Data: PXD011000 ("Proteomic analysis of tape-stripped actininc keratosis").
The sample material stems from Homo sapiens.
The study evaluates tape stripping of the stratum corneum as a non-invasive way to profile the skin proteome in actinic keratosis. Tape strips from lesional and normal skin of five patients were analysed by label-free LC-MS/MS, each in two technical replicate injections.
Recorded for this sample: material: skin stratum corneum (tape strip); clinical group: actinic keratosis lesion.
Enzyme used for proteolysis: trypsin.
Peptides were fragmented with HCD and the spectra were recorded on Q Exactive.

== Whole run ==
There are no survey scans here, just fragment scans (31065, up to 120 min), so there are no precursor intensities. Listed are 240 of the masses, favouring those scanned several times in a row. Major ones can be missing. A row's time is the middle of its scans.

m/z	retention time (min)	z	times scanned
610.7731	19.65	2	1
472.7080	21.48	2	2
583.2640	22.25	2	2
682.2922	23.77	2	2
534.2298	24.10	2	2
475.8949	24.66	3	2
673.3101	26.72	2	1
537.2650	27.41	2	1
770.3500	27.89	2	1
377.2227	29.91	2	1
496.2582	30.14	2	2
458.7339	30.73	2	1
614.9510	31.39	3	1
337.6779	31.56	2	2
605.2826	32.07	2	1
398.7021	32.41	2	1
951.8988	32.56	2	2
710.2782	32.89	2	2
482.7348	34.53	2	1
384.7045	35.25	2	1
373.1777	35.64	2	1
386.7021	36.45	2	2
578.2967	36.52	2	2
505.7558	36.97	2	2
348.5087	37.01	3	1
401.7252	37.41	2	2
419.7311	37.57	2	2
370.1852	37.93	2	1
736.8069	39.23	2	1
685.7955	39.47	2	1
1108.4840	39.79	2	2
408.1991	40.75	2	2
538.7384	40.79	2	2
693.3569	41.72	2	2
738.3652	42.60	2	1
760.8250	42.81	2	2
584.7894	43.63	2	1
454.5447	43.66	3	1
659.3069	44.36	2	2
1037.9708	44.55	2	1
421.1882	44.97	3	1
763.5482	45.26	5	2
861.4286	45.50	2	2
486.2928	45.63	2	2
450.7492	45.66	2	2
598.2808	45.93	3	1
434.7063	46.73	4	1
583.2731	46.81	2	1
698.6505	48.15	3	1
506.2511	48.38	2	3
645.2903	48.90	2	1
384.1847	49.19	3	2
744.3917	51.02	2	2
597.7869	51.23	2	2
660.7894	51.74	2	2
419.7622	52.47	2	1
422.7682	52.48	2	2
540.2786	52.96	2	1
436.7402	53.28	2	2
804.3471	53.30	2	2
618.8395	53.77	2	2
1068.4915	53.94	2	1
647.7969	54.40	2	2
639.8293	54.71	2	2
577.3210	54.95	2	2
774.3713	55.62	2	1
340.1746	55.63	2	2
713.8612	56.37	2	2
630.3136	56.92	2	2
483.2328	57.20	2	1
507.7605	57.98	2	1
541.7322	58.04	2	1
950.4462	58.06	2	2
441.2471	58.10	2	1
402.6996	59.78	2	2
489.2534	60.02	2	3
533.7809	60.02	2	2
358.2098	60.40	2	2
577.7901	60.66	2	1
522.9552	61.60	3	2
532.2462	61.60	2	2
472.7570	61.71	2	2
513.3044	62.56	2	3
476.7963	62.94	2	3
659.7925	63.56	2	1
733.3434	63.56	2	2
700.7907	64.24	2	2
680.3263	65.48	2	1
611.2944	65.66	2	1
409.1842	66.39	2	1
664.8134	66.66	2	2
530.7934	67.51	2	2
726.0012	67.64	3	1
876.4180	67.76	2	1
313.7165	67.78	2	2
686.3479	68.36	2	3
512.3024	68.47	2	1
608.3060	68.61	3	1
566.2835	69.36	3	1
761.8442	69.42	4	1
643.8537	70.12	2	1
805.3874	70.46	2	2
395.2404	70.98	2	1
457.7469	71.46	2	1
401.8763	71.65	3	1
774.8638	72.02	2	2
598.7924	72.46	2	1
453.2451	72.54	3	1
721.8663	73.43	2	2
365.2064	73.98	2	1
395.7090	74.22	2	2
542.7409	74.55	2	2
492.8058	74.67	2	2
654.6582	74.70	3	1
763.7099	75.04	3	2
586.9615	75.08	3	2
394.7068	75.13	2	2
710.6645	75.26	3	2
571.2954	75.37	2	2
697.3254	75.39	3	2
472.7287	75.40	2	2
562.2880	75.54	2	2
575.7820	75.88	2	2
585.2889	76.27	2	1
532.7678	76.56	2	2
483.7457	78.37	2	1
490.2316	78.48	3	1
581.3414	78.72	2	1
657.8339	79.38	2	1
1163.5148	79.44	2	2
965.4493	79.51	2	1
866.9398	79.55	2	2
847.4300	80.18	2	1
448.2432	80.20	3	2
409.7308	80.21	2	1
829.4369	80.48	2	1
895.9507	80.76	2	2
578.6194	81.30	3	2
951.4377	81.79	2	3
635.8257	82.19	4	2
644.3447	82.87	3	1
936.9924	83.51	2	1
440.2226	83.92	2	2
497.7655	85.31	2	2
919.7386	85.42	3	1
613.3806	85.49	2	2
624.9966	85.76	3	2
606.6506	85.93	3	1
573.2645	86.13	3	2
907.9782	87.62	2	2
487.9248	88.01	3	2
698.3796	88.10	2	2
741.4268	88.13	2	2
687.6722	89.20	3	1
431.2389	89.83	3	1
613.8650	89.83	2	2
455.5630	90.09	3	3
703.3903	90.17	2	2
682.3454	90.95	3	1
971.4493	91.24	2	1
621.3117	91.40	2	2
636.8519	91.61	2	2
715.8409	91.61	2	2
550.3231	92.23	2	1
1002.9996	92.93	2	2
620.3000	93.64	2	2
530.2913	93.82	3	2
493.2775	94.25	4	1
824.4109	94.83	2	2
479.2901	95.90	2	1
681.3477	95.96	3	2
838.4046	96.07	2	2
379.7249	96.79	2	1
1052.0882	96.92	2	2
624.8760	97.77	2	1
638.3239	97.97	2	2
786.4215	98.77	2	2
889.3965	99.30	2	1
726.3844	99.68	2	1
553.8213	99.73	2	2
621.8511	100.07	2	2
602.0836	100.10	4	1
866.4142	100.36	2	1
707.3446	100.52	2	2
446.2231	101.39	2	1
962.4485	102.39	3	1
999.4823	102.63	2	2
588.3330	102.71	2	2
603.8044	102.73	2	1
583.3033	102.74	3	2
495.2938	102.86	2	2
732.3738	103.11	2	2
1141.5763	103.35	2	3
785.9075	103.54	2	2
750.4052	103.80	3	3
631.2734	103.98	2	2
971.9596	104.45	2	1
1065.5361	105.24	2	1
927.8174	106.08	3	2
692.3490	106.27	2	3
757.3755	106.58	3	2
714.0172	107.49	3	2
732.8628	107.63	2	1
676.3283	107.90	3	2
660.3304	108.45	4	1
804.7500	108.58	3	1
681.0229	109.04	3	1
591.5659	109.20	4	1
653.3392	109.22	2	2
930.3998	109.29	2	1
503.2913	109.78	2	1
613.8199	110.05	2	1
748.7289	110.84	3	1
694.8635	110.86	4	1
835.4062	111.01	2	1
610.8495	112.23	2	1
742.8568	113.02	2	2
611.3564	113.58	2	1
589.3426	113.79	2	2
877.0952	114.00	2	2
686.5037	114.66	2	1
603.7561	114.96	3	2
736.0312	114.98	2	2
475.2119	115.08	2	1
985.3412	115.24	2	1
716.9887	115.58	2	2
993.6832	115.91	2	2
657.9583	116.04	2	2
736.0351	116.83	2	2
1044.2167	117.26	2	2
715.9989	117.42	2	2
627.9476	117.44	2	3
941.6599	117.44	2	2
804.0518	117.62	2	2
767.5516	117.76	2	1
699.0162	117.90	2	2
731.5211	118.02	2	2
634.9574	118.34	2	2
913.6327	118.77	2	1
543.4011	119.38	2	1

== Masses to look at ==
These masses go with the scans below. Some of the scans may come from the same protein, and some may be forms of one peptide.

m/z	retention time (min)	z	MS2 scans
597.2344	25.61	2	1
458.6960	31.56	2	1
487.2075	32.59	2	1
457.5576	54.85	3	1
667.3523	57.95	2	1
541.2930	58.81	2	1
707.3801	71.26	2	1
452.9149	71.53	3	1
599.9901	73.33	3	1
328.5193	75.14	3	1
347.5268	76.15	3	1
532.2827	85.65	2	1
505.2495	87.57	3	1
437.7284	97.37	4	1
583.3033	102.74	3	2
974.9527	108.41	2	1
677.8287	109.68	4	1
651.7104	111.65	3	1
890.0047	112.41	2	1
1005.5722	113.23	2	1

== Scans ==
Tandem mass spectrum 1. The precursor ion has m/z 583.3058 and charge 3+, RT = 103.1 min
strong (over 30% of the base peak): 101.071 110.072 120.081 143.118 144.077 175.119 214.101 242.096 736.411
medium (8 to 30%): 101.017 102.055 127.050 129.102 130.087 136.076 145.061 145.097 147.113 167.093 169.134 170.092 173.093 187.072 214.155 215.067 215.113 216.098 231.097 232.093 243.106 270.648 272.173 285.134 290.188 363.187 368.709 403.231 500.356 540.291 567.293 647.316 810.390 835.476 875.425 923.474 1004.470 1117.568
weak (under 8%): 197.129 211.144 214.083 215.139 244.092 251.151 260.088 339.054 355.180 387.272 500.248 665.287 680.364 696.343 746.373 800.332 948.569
Peak labels: 175.12 (y1 +R) | 403.23 (y3 +LD) | 540.29 (y4 +H) | 270.65 (y4++) | 736.41 (y6 +PV) | 368.71 (y6++) | 835.48 (y7 +V) | 948.57 (y8 +L) | 260.09 (b2 +[Carbamidomethyl]-DS) | 800.33 (b6) | 145.06 (a1) | 232.09 (a2) | 101.07 (immonium Q) | 110.07 (immonium H) | 120.08 (immonium F)
Putative IDs: {"[Carbamidomethyl]-DSQQFHLVPVHLDR": 0.25, "DSQQFH[Carbamidomethyl]LVPVHLDR": 0.05, "D[Carbamidomethyl]SQQFHLVPVHLDR": 0.05}
The site of the modification is ambiguous.

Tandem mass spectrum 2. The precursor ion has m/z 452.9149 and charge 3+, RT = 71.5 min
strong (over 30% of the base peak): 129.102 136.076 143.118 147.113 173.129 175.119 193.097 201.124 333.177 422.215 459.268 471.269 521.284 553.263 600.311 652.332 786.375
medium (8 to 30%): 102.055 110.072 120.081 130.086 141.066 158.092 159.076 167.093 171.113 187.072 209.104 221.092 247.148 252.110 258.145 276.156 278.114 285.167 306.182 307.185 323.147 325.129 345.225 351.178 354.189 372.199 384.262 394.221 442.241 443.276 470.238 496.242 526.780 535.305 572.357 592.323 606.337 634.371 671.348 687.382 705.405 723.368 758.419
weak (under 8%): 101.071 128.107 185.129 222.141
Peak labels: 147.11 (y1 +K) | 276.16 (y2 +E) | 333.18 (y3 +G) | 167.09 (y3++) | 496.24 (y4 +Y) | 553.26 (y5 +G) | 652.33 (y6 +V) | 723.37 (y7 +A) | 351.18 (b3 +VNH) | 422.22 (b4 +A) | 521.28 (b5 +V) | 634.37 (b6 +L) | 705.41 (b7 +A) | 129.10 (y1-H2O) | 130.09 (y1-NH3) | 258.15 (y2-H2O) | 394.22 (a4) | 278.11 (int. GYG) | 323.15 (int. NHA) | 102.06 (immonium E) | 110.07 (immonium H) | 136.08 (immonium Y)
Putative IDs: {"VNHAVLAVGYGEK": 0.99}

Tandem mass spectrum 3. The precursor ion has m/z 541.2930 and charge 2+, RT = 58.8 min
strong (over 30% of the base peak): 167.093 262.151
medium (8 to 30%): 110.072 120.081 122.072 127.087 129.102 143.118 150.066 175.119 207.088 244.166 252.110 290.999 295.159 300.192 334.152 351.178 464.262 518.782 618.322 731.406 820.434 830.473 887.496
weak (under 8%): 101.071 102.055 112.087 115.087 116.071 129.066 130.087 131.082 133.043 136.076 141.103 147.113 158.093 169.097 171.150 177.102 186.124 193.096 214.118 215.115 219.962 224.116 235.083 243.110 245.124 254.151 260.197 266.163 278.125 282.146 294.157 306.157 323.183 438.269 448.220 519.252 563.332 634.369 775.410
Peak labels: 175.12 (y1 +R) | 262.15 (y2 +S) | 448.22 (y4 +AD) | 519.25 (y5 +A) | 618.32 (y6 +V) | 731.41 (y7 +I) | 830.47 (y8 +V) | 887.50 (y9 +G) | 252.11 (b2 +[Carbamidomethyl]-HG) | 351.18 (b3 +V) | 464.26 (b4 +I) | 563.33 (b5 +V) | 634.37 (b6 +A) | 820.43 (b8 +AD) | 158.09 (y1-NH3) | 245.12 (y2-NH3) | 167.09 (a1) | 224.12 (a2) | 323.18 (a3) | 110.07 (immonium H) | 112.09 (immonium R-NH3)
Putative IDs: {"[Carbamidomethyl]-HGVIVAADSR": 0.65, "H[Carbamidomethyl]GVIVAADSR": 0.25}
The site of the modification is ambiguous.

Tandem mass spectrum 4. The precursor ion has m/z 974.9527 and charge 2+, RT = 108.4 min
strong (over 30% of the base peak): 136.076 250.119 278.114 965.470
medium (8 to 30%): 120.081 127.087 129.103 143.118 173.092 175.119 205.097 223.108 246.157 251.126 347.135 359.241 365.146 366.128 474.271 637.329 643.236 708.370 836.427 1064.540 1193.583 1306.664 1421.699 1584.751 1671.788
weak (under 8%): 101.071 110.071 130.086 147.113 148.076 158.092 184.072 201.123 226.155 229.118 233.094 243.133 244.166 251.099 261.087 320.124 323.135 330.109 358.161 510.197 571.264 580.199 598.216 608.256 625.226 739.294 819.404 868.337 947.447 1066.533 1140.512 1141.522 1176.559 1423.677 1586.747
Peak labels: 175.12 (y1 +R) | 246.16 (y2 +A) | 359.24 (y3 +L) | 474.27 (y4 +D) | 637.33 (y5 +Y) | 708.37 (y6 +A) | 836.43 (y7 +Q) | 965.47 (y8 +E) | 1064.54 (y9 +V) | 1193.58 (y10 +E) | 1306.66 (y11 +L) | 1421.70 (y12 +D) | 1584.75 (y13 +Y) | 1671.79 (y14 +S) | 278.11 (b2 +[Carbamidomethyl]-GY) | 365.15 (b3 +S) | 643.24 (b5 +YD) | 158.09 (y1-NH3) | 819.40 (y7-NH3) | 1176.56 (y10-NH3) | 347.14 (b3-H2O) | 510.20 (b4-H2O) | 625.23 (b5-H2O) | 250.12 (a2) | 201.12 (int. DL-CO) | 229.12 (int. DL) | 243.13 (int. LE) | 358.16 (int. DLE) | 366.13 (int. SYD) | 101.07 (immonium Q) | 136.08 (immonium Y)
Putative IDs: {"[Carbamidomethyl]-GYSYDLEVEQAYDLAR": 0.50}

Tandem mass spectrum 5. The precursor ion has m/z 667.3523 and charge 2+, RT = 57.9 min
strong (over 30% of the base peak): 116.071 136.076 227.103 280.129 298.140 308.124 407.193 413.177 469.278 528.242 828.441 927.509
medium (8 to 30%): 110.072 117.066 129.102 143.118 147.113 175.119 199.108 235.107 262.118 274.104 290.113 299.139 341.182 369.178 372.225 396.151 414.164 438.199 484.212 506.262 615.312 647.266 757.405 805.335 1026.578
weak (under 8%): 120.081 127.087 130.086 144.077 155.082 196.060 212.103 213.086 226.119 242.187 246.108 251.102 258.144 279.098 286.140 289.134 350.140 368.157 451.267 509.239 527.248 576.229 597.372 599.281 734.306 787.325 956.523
Peak labels: 147.11 (y1 +K) | 372.23 (y3 +PQ) | 469.28 (y4 +P) | 597.37 (y5 +K) | 757.41 (y6 +C[Carbamidomethyl]) | 828.44 (y7 +A) | 927.51 (y8 +V) | 1026.58 (y9 +V) | 308.12 (b2 +[Carbamidomethyl]-SY) | 407.19 (b3 +V) | 506.26 (b4 +V) | 129.10 (y1-H2O) | 130.09 (y1-NH3) | 258.14 (y2-NH3) | 451.27 (y4-H2O) | 290.11 (b2-H2O) | 117.07 (a1) | 280.13 (a2) | 226.12 (int. PQ) | 289.13 (int. C[Carbamidomethyl]K) | 136.08 (immonium Y)
Putative IDs: {"[Carbamidomethyl]-SYVVAC[Carbamidomethyl]KPPQK": 0.65}

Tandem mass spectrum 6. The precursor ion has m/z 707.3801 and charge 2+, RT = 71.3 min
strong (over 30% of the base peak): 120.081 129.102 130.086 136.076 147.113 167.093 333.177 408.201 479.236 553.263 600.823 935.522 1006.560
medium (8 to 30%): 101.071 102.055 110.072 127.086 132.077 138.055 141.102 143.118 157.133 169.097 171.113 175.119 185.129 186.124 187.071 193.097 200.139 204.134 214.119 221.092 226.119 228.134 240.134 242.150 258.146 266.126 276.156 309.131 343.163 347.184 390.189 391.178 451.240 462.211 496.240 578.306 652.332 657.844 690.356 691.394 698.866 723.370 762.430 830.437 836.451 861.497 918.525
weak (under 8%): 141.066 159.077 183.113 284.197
Against scan 2, the neutral mass is about 57.02 Da heavier. Shared peaks include scan 2's y1, y2, y3, y4, y5, y6 and y7. Moved by the same mass: that scan's b3 to 408.20, b4 to 479.24, b5 to 578.31, b6 to 691.39, b7 to 762.43.
Peak labels: 147.11 (y1 +K) | 276.16 (y2 +E) | 333.18 (y3 +G) | 496.24 (y4 +Y) | 553.26 (y5 +G) | 652.33 (y6 +V) | 723.37 (y7 +A) | 836.45 (y8 +L) | 935.52 (y9 +V) | 1006.56 (y10 +A) | 600.82 (y11++ +H[Carbamidomethyl]) | 657.84 (y12++ +N) | 214.12 (b2 +VN) | 408.20 (b3 +H[Carbamidomethyl]) | 479.24 (b4 +A) | 578.31 (b5 +V) | 691.39 (b6 +L) | 762.43 (b7 +A) | 861.50 (b8 +V) | 918.53 (b9 +G) | 129.10 (y1-H2O) | 130.09 (y1-NH3) | 258.15 (y2-H2O) | 390.19 (b3-H2O) | 462.21 (b4-NH3) | 186.12 (a2) | 451.24 (a4) | 698.87 (prec-NH3++) | 143.12 (int. AV-CO) | 157.13 (int. LA-CO) | 159.08 (int. GE-CO) | 171.11 (int. AV) | 185.13 (int. LA) | 187.07 (int. GE) | 193.10 (int. GY-CO) | 221.09 (int. GY) | 228.13 (int. AVG) | 266.13 (int. H[Carbamidomethyl]A) | 284.20 (int. AVL) | 309.13 (int. NH[Carbamidomethyl]) | 102.06 (immonium E) | 110.07 (immonium H) | 136.08 (immonium Y)
Putative IDs: {"VNH[Carbamidomethyl]AVLAVGYGEK": 0.90}

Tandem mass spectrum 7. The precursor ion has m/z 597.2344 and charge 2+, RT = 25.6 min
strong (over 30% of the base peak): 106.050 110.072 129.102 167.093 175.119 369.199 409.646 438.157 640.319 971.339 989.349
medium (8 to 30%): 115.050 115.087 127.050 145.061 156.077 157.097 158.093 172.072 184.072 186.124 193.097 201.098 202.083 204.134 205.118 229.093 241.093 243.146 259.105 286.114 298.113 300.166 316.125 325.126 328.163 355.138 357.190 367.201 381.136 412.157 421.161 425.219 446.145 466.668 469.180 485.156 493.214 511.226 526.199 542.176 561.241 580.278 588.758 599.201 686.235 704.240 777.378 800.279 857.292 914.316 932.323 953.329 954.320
Peak labels: 106.05 (y1 +S) | 205.12 (y2 +V) | 145.06 (b2 +SG) | 202.08 (b3 +G) | 259.11 (b4 +G) | 316.13 (b5 +G) | 704.24 (b10) | 932.32 (b14) | 989.35 (b15 +G) | 127.05 (b2-H2O) | 184.07 (b3-H2O) | 241.09 (b4-H2O) | 298.11 (b5-H2O) | 355.14 (b6-H2O) | 412.16 (b7-H2O) | 469.18 (b8-H2O) | 526.20 (b9-H2O) | 686.24 (b10-H2O) | 800.28 (b12-H2O) | 857.29 (b13-H2O) | 914.32 (b14-H2O) | 971.34 (b15-H2O) | 172.07 (int. GGG) | 229.09 (int. GGGG)
Putative IDs: {"SGGGGGGGGC[Carbamidomethyl]GGGGGVS": 0.99}

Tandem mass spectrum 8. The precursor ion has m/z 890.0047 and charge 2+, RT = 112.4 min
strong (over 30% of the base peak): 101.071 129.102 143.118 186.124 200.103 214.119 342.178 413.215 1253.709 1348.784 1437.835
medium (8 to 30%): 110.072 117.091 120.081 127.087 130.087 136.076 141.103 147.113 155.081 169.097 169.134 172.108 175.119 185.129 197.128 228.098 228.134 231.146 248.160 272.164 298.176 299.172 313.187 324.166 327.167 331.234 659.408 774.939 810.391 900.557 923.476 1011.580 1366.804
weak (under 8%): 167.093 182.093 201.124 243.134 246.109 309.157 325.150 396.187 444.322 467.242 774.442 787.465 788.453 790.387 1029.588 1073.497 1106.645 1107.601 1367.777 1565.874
Peak labels: 147.11 (y1 +K) | 331.23 (y3 +AL) | 444.32 (y4 +L) | 659.41 (y6 +SQ) | 787.47 (y7 +Q) | 900.56 (y8 +L) | 1029.59 (y9 +E) | 1253.71 (y11 +E[Dehydrated]I) | 1366.80 (y12 +L) | 1437.84 (y13 +A) | 1565.87 (y14 +Q) | 214.12 (b2 +NV) | 342.18 (b3 +Q) | 413.22 (b4 +A) | 129.10 (y1-H2O) | 130.09 (y1-NH3) | 1011.58 (y9-H2O) | 1348.78 (y12-H2O) | 774.44 (y14-H2O++) | 774.94 (y14-NH3++) | 324.17 (b3-H2O) | 325.15 (b3-NH3) | 396.19 (b4-NH3) | 186.12 (a2) | 172.11 (int. QA-CO) | 185.13 (int. AL) | 200.10 (int. QA) | 228.13 (int. VQ) | 243.13 (int. IE) | 299.17 (int. VQA) | 313.19 (int. QAL) | 101.07 (immonium Q)
Putative IDs: {"NVQALE[Dehydrated]IELQSQLALK": 0.70, "NVQALEIE[Dehydrated]LQSQLALK": 0.15}
The site of the modification is ambiguous.

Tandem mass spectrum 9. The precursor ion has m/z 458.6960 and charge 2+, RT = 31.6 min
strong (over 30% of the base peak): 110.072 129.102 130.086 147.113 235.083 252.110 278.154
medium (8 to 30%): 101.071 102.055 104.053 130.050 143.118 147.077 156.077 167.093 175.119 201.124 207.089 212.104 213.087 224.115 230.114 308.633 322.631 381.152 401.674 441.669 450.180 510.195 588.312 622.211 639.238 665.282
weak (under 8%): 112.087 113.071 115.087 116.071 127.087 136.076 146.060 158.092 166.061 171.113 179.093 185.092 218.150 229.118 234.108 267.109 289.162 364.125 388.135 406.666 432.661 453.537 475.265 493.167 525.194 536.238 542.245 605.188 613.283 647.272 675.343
Peak labels: 147.11 (y1 +K) | 278.15 (y2 +M) | 536.24 (y4 +EE) | 665.28 (y5 +E) | 401.67 (y6++ +H) | 252.11 (b2 +NH) | 381.15 (b3 +E) | 510.20 (b4 +E) | 639.24 (b5 +E) | 129.10 (y1-H2O) | 130.09 (y1-NH3) | 647.27 (y5-H2O) | 235.08 (b2-NH3) | 364.13 (b3-NH3) | 493.17 (b4-NH3) | 622.21 (b5-NH3) | 224.12 (a2) | 450.18 (prec-NH3++) | 267.11 (int. HE) | 388.14 (int. EEE) | 525.19 (int. HEEE) | 102.06 (immonium E) | 104.05 (immonium M) | 110.07 (immonium H)
Putative IDs: {"NHEEEMK": 0.98}

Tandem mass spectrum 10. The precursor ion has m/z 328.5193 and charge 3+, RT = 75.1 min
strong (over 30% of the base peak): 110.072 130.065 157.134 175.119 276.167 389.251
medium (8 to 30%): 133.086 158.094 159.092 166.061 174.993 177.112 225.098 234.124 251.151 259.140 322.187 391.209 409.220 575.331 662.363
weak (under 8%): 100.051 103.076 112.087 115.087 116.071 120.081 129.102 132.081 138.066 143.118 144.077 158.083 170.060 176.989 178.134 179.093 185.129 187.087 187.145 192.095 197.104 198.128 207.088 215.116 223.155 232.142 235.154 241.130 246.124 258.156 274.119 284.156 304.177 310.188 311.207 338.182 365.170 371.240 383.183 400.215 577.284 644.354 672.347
Peak labels: 175.12 (y1 +R) | 276.17 (y2 +T) | 389.25 (y3 +L) | 575.33 (y4 +W) | 662.36 (y5 +S) | 400.22 (y6++ +H) | 185.13 (b2 +AI) | 322.19 (b3 +H) | 409.22 (b4 +S) | 158.09 (y1-NH3) | 258.16 (y2-H2O) | 259.14 (y2-NH3) | 371.24 (y3-H2O) | 644.35 (y5-H2O) | 304.18 (b3-H2O) | 391.21 (b4-H2O) | 577.28 (b5-H2O) | 157.13 (a2) | 197.10 (int. HS-CO) | 207.09 (int. HS-H2O) | 223.16 (int. IH-CO) | 225.10 (int. HS) | 246.12 (int. SW-CO) | 251.15 (int. IH) | 274.12 (int. SW) | 338.18 (int. IHS) | 110.07 (immonium H) | 112.09 (immonium R-NH3) | 159.09 (immonium W)
Putative IDs: {"AIHSWLTR": 0.99}

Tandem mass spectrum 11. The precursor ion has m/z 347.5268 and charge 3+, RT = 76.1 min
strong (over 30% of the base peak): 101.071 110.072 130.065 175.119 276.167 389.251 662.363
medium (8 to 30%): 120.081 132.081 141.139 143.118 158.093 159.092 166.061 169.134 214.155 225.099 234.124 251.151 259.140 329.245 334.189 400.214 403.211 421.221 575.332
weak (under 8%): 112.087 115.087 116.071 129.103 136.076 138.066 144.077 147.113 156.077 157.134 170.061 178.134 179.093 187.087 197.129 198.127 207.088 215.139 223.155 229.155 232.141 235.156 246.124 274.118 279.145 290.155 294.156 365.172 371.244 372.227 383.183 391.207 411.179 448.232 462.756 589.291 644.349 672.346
Against scan 10, this peptide measures about 57.02 Da heavier. Recurring here: scan 10's y1, y2, y3, y4, y5 and y6++.
Peak labels: 175.12 (y1 +R) | 276.17 (y2 +T) | 389.25 (y3 +L) | 575.33 (y4 +W) | 662.36 (y5 +S) | 400.21 (y6++ +H) | 158.09 (y1-NH3) | 259.14 (y2-NH3) | 371.24 (y3-H2O) | 372.23 (y3-NH3) | 644.35 (y5-H2O) | 391.21 (y6-H2O++) | 448.23 (b4-H2O) | 101.07 (a1) | 214.16 (a2) | 197.13 (int. LT-H2O) | 207.09 (int. HS-H2O) | 215.14 (int. LT) | 223.16 (int. IH-CO) | 225.10 (int. HS) | 246.12 (int. SW-CO) | 251.15 (int. IH) | 274.12 (int. SW) | 411.18 (int. HSW) | 110.07 (immonium H) | 112.09 (immonium R-NH3) | 159.09 (immonium W)
Putative IDs: {"[Carbamidomethyl]-AIHSWLTR": 0.70}

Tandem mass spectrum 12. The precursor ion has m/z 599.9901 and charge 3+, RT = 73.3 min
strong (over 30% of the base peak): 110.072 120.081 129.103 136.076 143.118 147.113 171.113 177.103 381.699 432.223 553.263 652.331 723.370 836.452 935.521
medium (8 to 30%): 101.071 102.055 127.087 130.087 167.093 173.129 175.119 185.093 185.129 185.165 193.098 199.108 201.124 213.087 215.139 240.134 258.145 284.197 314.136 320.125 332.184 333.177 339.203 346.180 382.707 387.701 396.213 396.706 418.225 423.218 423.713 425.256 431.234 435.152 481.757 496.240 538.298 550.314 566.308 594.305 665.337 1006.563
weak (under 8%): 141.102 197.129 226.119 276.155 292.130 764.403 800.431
Against scan 6, the neutral mass is about 384.20 Da heavier. Recurring here: scan 6's y3, y4, y5, y6, y7, y8, y9 and y10.
Peak labels: 147.11 (y1 +K) | 276.16 (y2 +E) | 333.18 (y3 +G) | 167.09 (y3++) | 496.24 (y4 +Y) | 553.26 (y5 +G) | 652.33 (y6 +V) | 723.37 (y7 +A) | 836.45 (y8 +L) | 935.52 (y9 +V) | 1006.56 (y10 +A) | 800.43 (y15++) | 566.31 (y16+++ +P) | 199.11 (b2 +TP) | 314.14 (b3 +D) | 396.71 (b7++) | 432.22 (b8++ +A) | 481.76 (b9++ +V) | 538.30 (b10++ +L) | 129.10 (y1-H2O) | 130.09 (y1-NH3) | 258.15 (y2-H2O) | 387.70 (b7-H2O++) | 423.22 (b8-H2O++) | 423.71 (b8-NH3++) | 171.11 (a2) | 185.09 (int. PD-CO) | 185.13 (int. LA) | 213.09 (int. PD) | 284.20 (int. AVL) | 102.06 (immonium E) | 110.07 (immonium H) | 136.08 (immonium Y)
Putative IDs: {"TPDKVNHAVLAVGYGEK": 0.99}

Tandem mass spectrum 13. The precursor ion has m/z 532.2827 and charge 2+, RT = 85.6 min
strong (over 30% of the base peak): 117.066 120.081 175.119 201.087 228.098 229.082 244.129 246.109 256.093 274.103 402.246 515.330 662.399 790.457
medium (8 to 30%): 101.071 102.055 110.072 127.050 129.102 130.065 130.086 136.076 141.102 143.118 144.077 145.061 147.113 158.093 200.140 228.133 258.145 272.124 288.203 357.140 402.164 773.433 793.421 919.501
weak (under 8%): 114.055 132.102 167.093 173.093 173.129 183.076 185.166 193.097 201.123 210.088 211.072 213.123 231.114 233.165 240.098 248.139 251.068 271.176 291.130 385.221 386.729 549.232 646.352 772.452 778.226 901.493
Peak labels: 175.12 (y1 +R) | 288.20 (y2 +L) | 402.25 (y3 +N) | 515.33 (y4 +I) | 662.40 (y5 +F) | 790.46 (y6 +Q) | 919.50 (y7 +E) | 145.06 (b1 +[Carbamidomethyl]-S) | 274.10 (b2 +E) | 402.16 (b3 +Q) | 549.23 (b4 +F) | 158.09 (y1-NH3) | 271.18 (y2-NH3) | 385.22 (y3-NH3) | 773.43 (y6-NH3) | 901.49 (y7-H2O) | 256.09 (b2-H2O) | 117.07 (a1) | 246.11 (a2) | 200.14 (int. IN-CO) | 228.13 (int. IN) | 101.07 (immonium Q) | 102.06 (immonium E) | 120.08 (immonium F)
Putative IDs: {"[Carbamidomethyl]-SEQFINLR": 0.85}

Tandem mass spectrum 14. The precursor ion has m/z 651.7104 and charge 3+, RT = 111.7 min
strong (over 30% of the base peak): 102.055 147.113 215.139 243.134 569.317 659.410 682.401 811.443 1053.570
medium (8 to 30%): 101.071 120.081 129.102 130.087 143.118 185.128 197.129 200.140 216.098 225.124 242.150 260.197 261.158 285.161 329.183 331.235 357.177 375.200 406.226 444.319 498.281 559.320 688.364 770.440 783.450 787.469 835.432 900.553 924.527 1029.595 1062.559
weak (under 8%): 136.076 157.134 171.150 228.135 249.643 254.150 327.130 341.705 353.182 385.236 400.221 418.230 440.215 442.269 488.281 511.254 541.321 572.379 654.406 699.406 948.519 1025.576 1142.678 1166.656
Peak labels: 147.11 (y1 +K) | 260.20 (y2 +L) | 331.24 (y3 +A) | 444.32 (y4 +L) | 572.38 (y5 +Q) | 659.41 (y6 +S) | 787.47 (y7 +Q) | 900.55 (y8 +L) | 1029.60 (y9 +E) | 1142.68 (y10 +I) | 498.28 (b4) | 249.64 (b4++) | 569.32 (b5 +A) | 285.16 (b5++) | 682.40 (b6 +L) | 341.71 (b6++) | 811.44 (b7 +E) | 406.23 (b7++) | 924.53 (b8 +I) | 1053.57 (b9 +E) | 1166.66 (b10 +L) | 129.10 (y1-H2O) | 130.09 (y1-NH3) | 770.44 (y7-NH3) | 385.24 (y7-H2O++) | 442.27 (y8-NH3++) | 783.45 (y14-H2O++) | 541.32 (a5) | 654.41 (a6) | 1025.58 (a9) | 157.13 (int. AL-CO) | 185.13 (int. AL) | 200.14 (int. VQ-CO) | 215.14 (int. LE-CO) | 216.10 (int. QS) | 225.12 (int. LE-H2O) | 228.14 (int. VQ) | 242.15 (int. LQ) | 243.13 (int. LE) | 329.18 (int. LQS) | 400.22 (int. SQLA) | 101.07 (immonium Q) | 102.06 (immonium E)
Putative IDs: {"RNVQALEIELQSQLALK": 0.99}

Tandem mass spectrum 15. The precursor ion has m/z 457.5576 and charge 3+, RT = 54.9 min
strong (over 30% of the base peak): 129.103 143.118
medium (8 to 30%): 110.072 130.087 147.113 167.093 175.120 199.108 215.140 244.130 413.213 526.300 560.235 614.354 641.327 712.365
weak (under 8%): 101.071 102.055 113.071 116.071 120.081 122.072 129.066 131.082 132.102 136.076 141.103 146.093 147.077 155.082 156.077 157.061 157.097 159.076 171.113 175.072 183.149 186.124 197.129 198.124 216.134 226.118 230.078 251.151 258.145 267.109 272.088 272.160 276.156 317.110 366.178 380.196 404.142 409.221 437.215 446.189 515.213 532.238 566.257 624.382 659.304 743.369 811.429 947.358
Peak labels: 147.11 (y1 +K) | 276.16 (y2 +E) | 413.21 (y3 +H) | 526.30 (y4 +L) | 641.33 (y5 +D) | 712.37 (y6 +A) | 811.43 (y7 +V) | 157.10 (b1 +[Carbamidomethyl]-V) | 244.13 (b2 +S) | 446.19 (b4 +SD) | 560.24 (b5 +N) | 659.30 (b6 +V) | 130.09 (y1-NH3) | 258.15 (y2-H2O) | 226.12 (b2-H2O) | 129.10 (a1) | 216.13 (a2) | 532.24 (a5) | 143.12 (int. VA-CO) | 147.08 (int. SS-CO) | 157.06 (int. SS-H2O) | 171.11 (int. VA) | 175.07 (int. SS) | 230.08 (int. DN) | 251.15 (int. LH) | 267.11 (int. HE) | 317.11 (int. SDN) | 366.18 (int. DLH) | 380.20 (int. LHE) | 404.14 (int. SSDN) | 437.22 (int. ADLH) | 102.06 (immonium E) | 110.07 (immonium H)
Putative IDs: {"[Carbamidomethyl]-VSSDNVADLHEK": 0.90}

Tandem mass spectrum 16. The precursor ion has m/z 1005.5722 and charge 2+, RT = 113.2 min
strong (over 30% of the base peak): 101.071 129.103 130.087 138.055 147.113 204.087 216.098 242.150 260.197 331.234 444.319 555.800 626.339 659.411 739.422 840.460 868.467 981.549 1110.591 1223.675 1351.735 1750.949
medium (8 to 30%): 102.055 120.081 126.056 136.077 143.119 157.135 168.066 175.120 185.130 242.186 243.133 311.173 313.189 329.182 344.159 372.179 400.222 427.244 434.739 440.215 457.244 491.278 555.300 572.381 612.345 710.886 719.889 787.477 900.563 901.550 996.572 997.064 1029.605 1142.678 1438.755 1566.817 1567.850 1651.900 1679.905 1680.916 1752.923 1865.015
Against scan 14, the neutral mass is about 57.02 Da heavier. Shared peaks include that scan's y1, y2, y3, y4, y5, y6, y9 and y10. Shifted by that mass: that scan's b4 to 555.30, b5 to 626.34, b6 to 739.42, b7 to 868.47, b8 to 981.55.
Peak labels: 147.11 (y1 +K) | 260.20 (y2 +L) | 331.23 (y3 +A) | 444.32 (y4 +L) | 572.38 (y5 +Q) | 659.41 (y6 +S) | 1029.61 (y9 +ELQ) | 1142.68 (y10 +I) | 427.24 (b3 +[Carbamidomethyl]-RNV) | 555.30 (b4 +Q) | 626.34 (b5 +A) | 739.42 (b6 +L) | 868.47 (b7 +E) | 981.55 (b8 +I) | 491.28 (b8++) | 1110.59 (b9 +E) | 555.80 (b9++) | 1223.68 (b10 +L) | 612.35 (b10++) | 1351.74 (b11 +Q) | 719.89 (b12++ +S) | 1566.82 (b13 +Q) | 1679.91 (b14 +L) | 840.46 (b14++) | 1750.95 (b15 +A) | 129.10 (y1-H2O) | 130.09 (y1-NH3) | 242.19 (y2-H2O) | 710.89 (b12-H2O++) | 996.57 (prec-H2O++) | 997.06 (prec-NH3++) | 157.14 (int. AL-CO) | 185.13 (int. AL) | 216.10 (int. QS) | 242.15 (int. LQ) | 243.13 (int. LE) | 311.17 (int. LQS-H2O) | 313.19 (int. QAL) | 329.18 (int. LQS) | 344.16 (int. QSQ) | 372.18 (int. EIE) | 400.22 (int. SQLA) | 457.24 (int. LQSQ) | 101.07 (immonium Q) | 102.06 (immonium E) | 1680.92 (b14 isotope)
Putative IDs: {"[Carbamidomethyl]-RNVQALEIELQSQLALK": 0.55}

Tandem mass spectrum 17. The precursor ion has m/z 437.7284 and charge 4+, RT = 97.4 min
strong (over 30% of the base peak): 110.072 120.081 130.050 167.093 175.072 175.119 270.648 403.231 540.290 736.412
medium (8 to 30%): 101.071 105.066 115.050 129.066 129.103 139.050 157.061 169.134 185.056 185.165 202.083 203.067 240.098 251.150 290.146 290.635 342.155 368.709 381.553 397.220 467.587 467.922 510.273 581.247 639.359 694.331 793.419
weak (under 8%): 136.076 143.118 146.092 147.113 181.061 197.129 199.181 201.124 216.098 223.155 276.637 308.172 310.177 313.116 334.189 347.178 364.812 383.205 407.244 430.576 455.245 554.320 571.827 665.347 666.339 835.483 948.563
Peak labels: 175.12 (y1 +R) | 290.15 (y2 +D) | 403.23 (y3 +L) | 540.29 (y4 +H) | 270.65 (y4++) | 639.36 (y5 +V) | 736.41 (y6 +P) | 368.71 (y6++) | 835.48 (y7 +V) | 948.56 (y8 +L) | 571.83 (y9++ +H[Carbamidomethyl]) | 381.55 (y9+++) | 430.58 (y10+++ +F) | 203.07 (b2 +DS) | 185.06 (b2-H2O) | 313.12 (b3-H2O) | 175.07 (a2) | 169.13 (int. VP-CO) | 197.13 (int. VP) | 216.10 (int. SQ) | 223.16 (int. HL-CO) | 251.15 (int. HL) | 308.17 (int. H[Carbamidomethyl]L) | 334.19 (int. PVH) | 342.16 (int. FH[Carbamidomethyl]) | 407.24 (int. H[Carbamidomethyl]LV) | 455.25 (int. FH[Carbamidomethyl]L) | 101.07 (immonium Q) | 110.07 (immonium H) | 120.08 (immonium F)
Putative IDs: {"DSQQFH[Carbamidomethyl]LVPVHLDR": 0.90}

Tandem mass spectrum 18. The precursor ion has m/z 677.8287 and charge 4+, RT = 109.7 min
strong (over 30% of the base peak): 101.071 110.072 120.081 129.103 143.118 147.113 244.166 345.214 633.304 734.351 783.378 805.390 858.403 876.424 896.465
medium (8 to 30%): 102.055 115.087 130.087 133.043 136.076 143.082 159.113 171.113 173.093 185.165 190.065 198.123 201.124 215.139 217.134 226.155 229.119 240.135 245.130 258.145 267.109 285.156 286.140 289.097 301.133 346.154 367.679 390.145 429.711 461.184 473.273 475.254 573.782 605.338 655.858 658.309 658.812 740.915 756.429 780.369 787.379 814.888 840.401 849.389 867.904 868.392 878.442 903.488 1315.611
Peak labels: 147.11 (y1 +K) | 244.17 (y2 +P) | 345.21 (y3 +T) | 473.27 (y4 +Q) | 633.30 (y5 +C[Carbamidomethyl]) | 734.35 (y6 +T) | 367.68 (y6++) | 805.39 (y7 +A) | 876.42 (y8 +A) | 346.15 (b2 +[Carbamidomethyl]-C[Carbamidomethyl]K) | 461.18 (b3 +D) | 1315.61 (b10) | 658.31 (b10++) | 780.37 (b12++ +PF) | 129.10 (y1-H2O) | 130.09 (y1-NH3) | 226.16 (y2-H2O) | 787.38 (y7-H2O) | 429.71 (y8-H2O++) | 814.89 (b13-H2O++) | 190.07 (a1) | 115.09 (int. AA-CO) | 143.08 (int. AA) | 143.12 (int. VA-CO) | 171.11 (int. VA) | 173.09 (int. AT) | 201.12 (int. DL-CO) | 217.13 (int. PF-CO) | 229.12 (int. DL) | 240.14 (int. SVA-H2O) | 245.13 (int. PF) | 258.15 (int. SVA) | 267.11 (int. HE) | 289.10 (int. C[Carbamidomethyl]Q) | 390.15 (int. TC[Carbamidomethyl]Q) | 101.07 (immonium Q) | 102.06 (immonium E) | 110.07 (immonium H) | 120.08 (immonium F) | 133.04 (immonium C(cam)) | 658.81 (b10++ isotope)
Putative IDs: {"[Carbamidomethyl]-C[Carbamidomethyl]KDLNTFLHEPFSSVAATC[Carbamidomethyl]QTPK": 0.75}

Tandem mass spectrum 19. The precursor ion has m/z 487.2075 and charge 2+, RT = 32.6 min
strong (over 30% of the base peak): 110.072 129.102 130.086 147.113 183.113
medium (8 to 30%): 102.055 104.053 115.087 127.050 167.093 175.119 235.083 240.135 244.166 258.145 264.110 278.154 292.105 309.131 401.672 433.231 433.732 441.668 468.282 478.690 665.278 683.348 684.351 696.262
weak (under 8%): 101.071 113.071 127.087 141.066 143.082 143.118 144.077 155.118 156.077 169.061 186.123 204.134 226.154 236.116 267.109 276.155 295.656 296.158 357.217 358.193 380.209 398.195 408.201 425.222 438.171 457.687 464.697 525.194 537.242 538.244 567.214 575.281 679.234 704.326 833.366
Relative to scan 9, this peptide measures about 57.02 Da heavier. Shared peaks include scan 9's y1, y2, y5 and y6++. Shifted by that mass: scan 9's b2 to 309.13, b3 to 438.17, b4 to 567.21, b5 to 696.26.
Peak labels: 147.11 (y1 +K) | 278.15 (y2 +M) | 665.28 (y5 +EEE) | 401.67 (y6++ +H) | 309.13 (b2 +[Carbamidomethyl]-NH) | 438.17 (b3 +E) | 567.21 (b4 +E) | 696.26 (b5 +E) | 129.10 (y1-H2O) | 130.09 (y1-NH3) | 292.11 (b2-NH3) | 679.23 (b5-NH3) | 144.08 (a1) | 478.69 (prec-NH3++) | 525.19 (int. HEEE) | 102.06 (immonium E) | 104.05 (immonium M) | 110.07 (immonium H)
Putative IDs: {"[Carbamidomethyl]-NHEEEMK": 0.75, "NH[Carbamidomethyl]EEEMK": 0.10}
The site of the modification is ambiguous.

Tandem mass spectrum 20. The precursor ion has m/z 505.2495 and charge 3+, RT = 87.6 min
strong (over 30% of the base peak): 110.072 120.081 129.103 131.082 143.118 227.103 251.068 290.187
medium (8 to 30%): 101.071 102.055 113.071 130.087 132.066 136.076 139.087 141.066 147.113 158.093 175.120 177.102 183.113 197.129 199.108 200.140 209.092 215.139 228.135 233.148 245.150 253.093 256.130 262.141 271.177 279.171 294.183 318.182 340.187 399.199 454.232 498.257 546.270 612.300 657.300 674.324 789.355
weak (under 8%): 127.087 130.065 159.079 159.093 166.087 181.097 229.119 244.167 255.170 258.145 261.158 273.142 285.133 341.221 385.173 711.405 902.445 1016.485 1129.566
Peak labels: 147.11 (y1 +K) | 262.14 (y2 +D) | 399.20 (y3 +H) | 546.27 (y4 +F) | 674.32 (y5 +Q) | 789.36 (y6 +D) | 902.45 (y7 +L) | 1016.49 (y8 +N) | 1129.57 (y9 +L) | 159.08 (b1 +[Carbamidomethyl]-T) | 256.13 (b2 +P) | 385.17 (b3 +E) | 498.26 (b4 +L) | 612.30 (b5 +N) | 129.10 (y1-H2O) | 130.09 (y1-NH3) | 657.30 (y5-NH3) | 131.08 (a1) | 228.14 (a2) | 340.19 (int. PEL) | 341.22 (int. LNL) | 454.23 (int. PELN) | 101.07 (immonium Q) | 102.06 (immonium E) | 110.07 (immonium H) | 120.08 (immonium F)
Putative IDs: {"[Carbamidomethyl]-TPELNLDQFHDK": 0.85}

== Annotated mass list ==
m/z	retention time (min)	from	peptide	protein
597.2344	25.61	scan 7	SGGGGGGGGC[Carbamidomethyl]GGGGGVS	KRT10 (or a close relative)
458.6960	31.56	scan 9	NHEEEMK	KRT10 (or a close relative)
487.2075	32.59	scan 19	[Carbamidomethyl]-NHEEEMK (site uncertain)	KRT10 (or a close relative)
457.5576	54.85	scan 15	[Carbamidomethyl]-VSSDNVADLHEK	PSMB5
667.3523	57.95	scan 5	[Carbamidomethyl]-SYVVAC[Carbamidomethyl]KPPQK (uncertain)	RNASE7, if the peptide is right
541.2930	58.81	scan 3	[Carbamidomethyl]-HGVIVAADSR (site uncertain)	PSMB5
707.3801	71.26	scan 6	VNH[Carbamidomethyl]AVLAVGYGEK	CTSH
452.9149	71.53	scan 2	VNHAVLAVGYGEK	CTSH
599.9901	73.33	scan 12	TPDKVNHAVLAVGYGEK	CTSH
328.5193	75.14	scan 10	AIHSWLTR	PSMB4
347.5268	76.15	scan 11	[Carbamidomethyl]-AIHSWLTR (uncertain)	PSMB4, if the peptide is right
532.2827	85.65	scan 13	[Carbamidomethyl]-SEQFINLR	CAPN1
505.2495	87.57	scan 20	[Carbamidomethyl]-TPELNLDQFHDK	CANX
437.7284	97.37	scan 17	DSQQFH[Carbamidomethyl]LVPVHLDR	RNASE7
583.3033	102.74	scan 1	[Carbamidomethyl]-DSQQFHLVPVHLDR (only a guess)	RNASE7, if the peptide is right
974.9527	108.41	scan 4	[Carbamidomethyl]-GYSYDLEVEQAYDLAR (uncertain)	PSMB5, if the peptide is right
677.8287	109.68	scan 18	[Carbamidomethyl]-C[Carbamidomethyl]KDLNTFLHEPFSSVAATC[Carbamidomethyl]QTPK (uncertain)	RNASE7, if the peptide is right
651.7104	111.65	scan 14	RNVQALEIELQSQLALK	KRT10 (or a close relative)
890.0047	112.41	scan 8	NVQALE[Dehydrated]IELQSQLALK (site uncertain)	KRT10 (or a close relative)
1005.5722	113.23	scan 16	[Carbamidomethyl]-RNVQALEIELQSQLALK (uncertain)	KRT10 (or a close relative), if the peptide is right

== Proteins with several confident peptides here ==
- Scans 2, 6 and 12: 2 peptides of Pro-cathepsin H (CTSH, P09668). These scans cover residues 275-291 of its 335 residues.
- Scans 3 and 15: 2 peptides of Proteasome subunit beta type-5 (PSMB5, P28074). These scans cover residues 69-78 and 246-257 of its 263 residues. Scan 4 may belong here too.
- Scans 7, 8, 9, 14 and 19: 4 peptides of Keratin, type I cytoskeletal 10 (KRT10, P13645). These scans cover residues 16-32, 286-292 and 370-386 of its 584 residues. 1 of the peptides could also come from a close relative. Scan 16 may belong here too.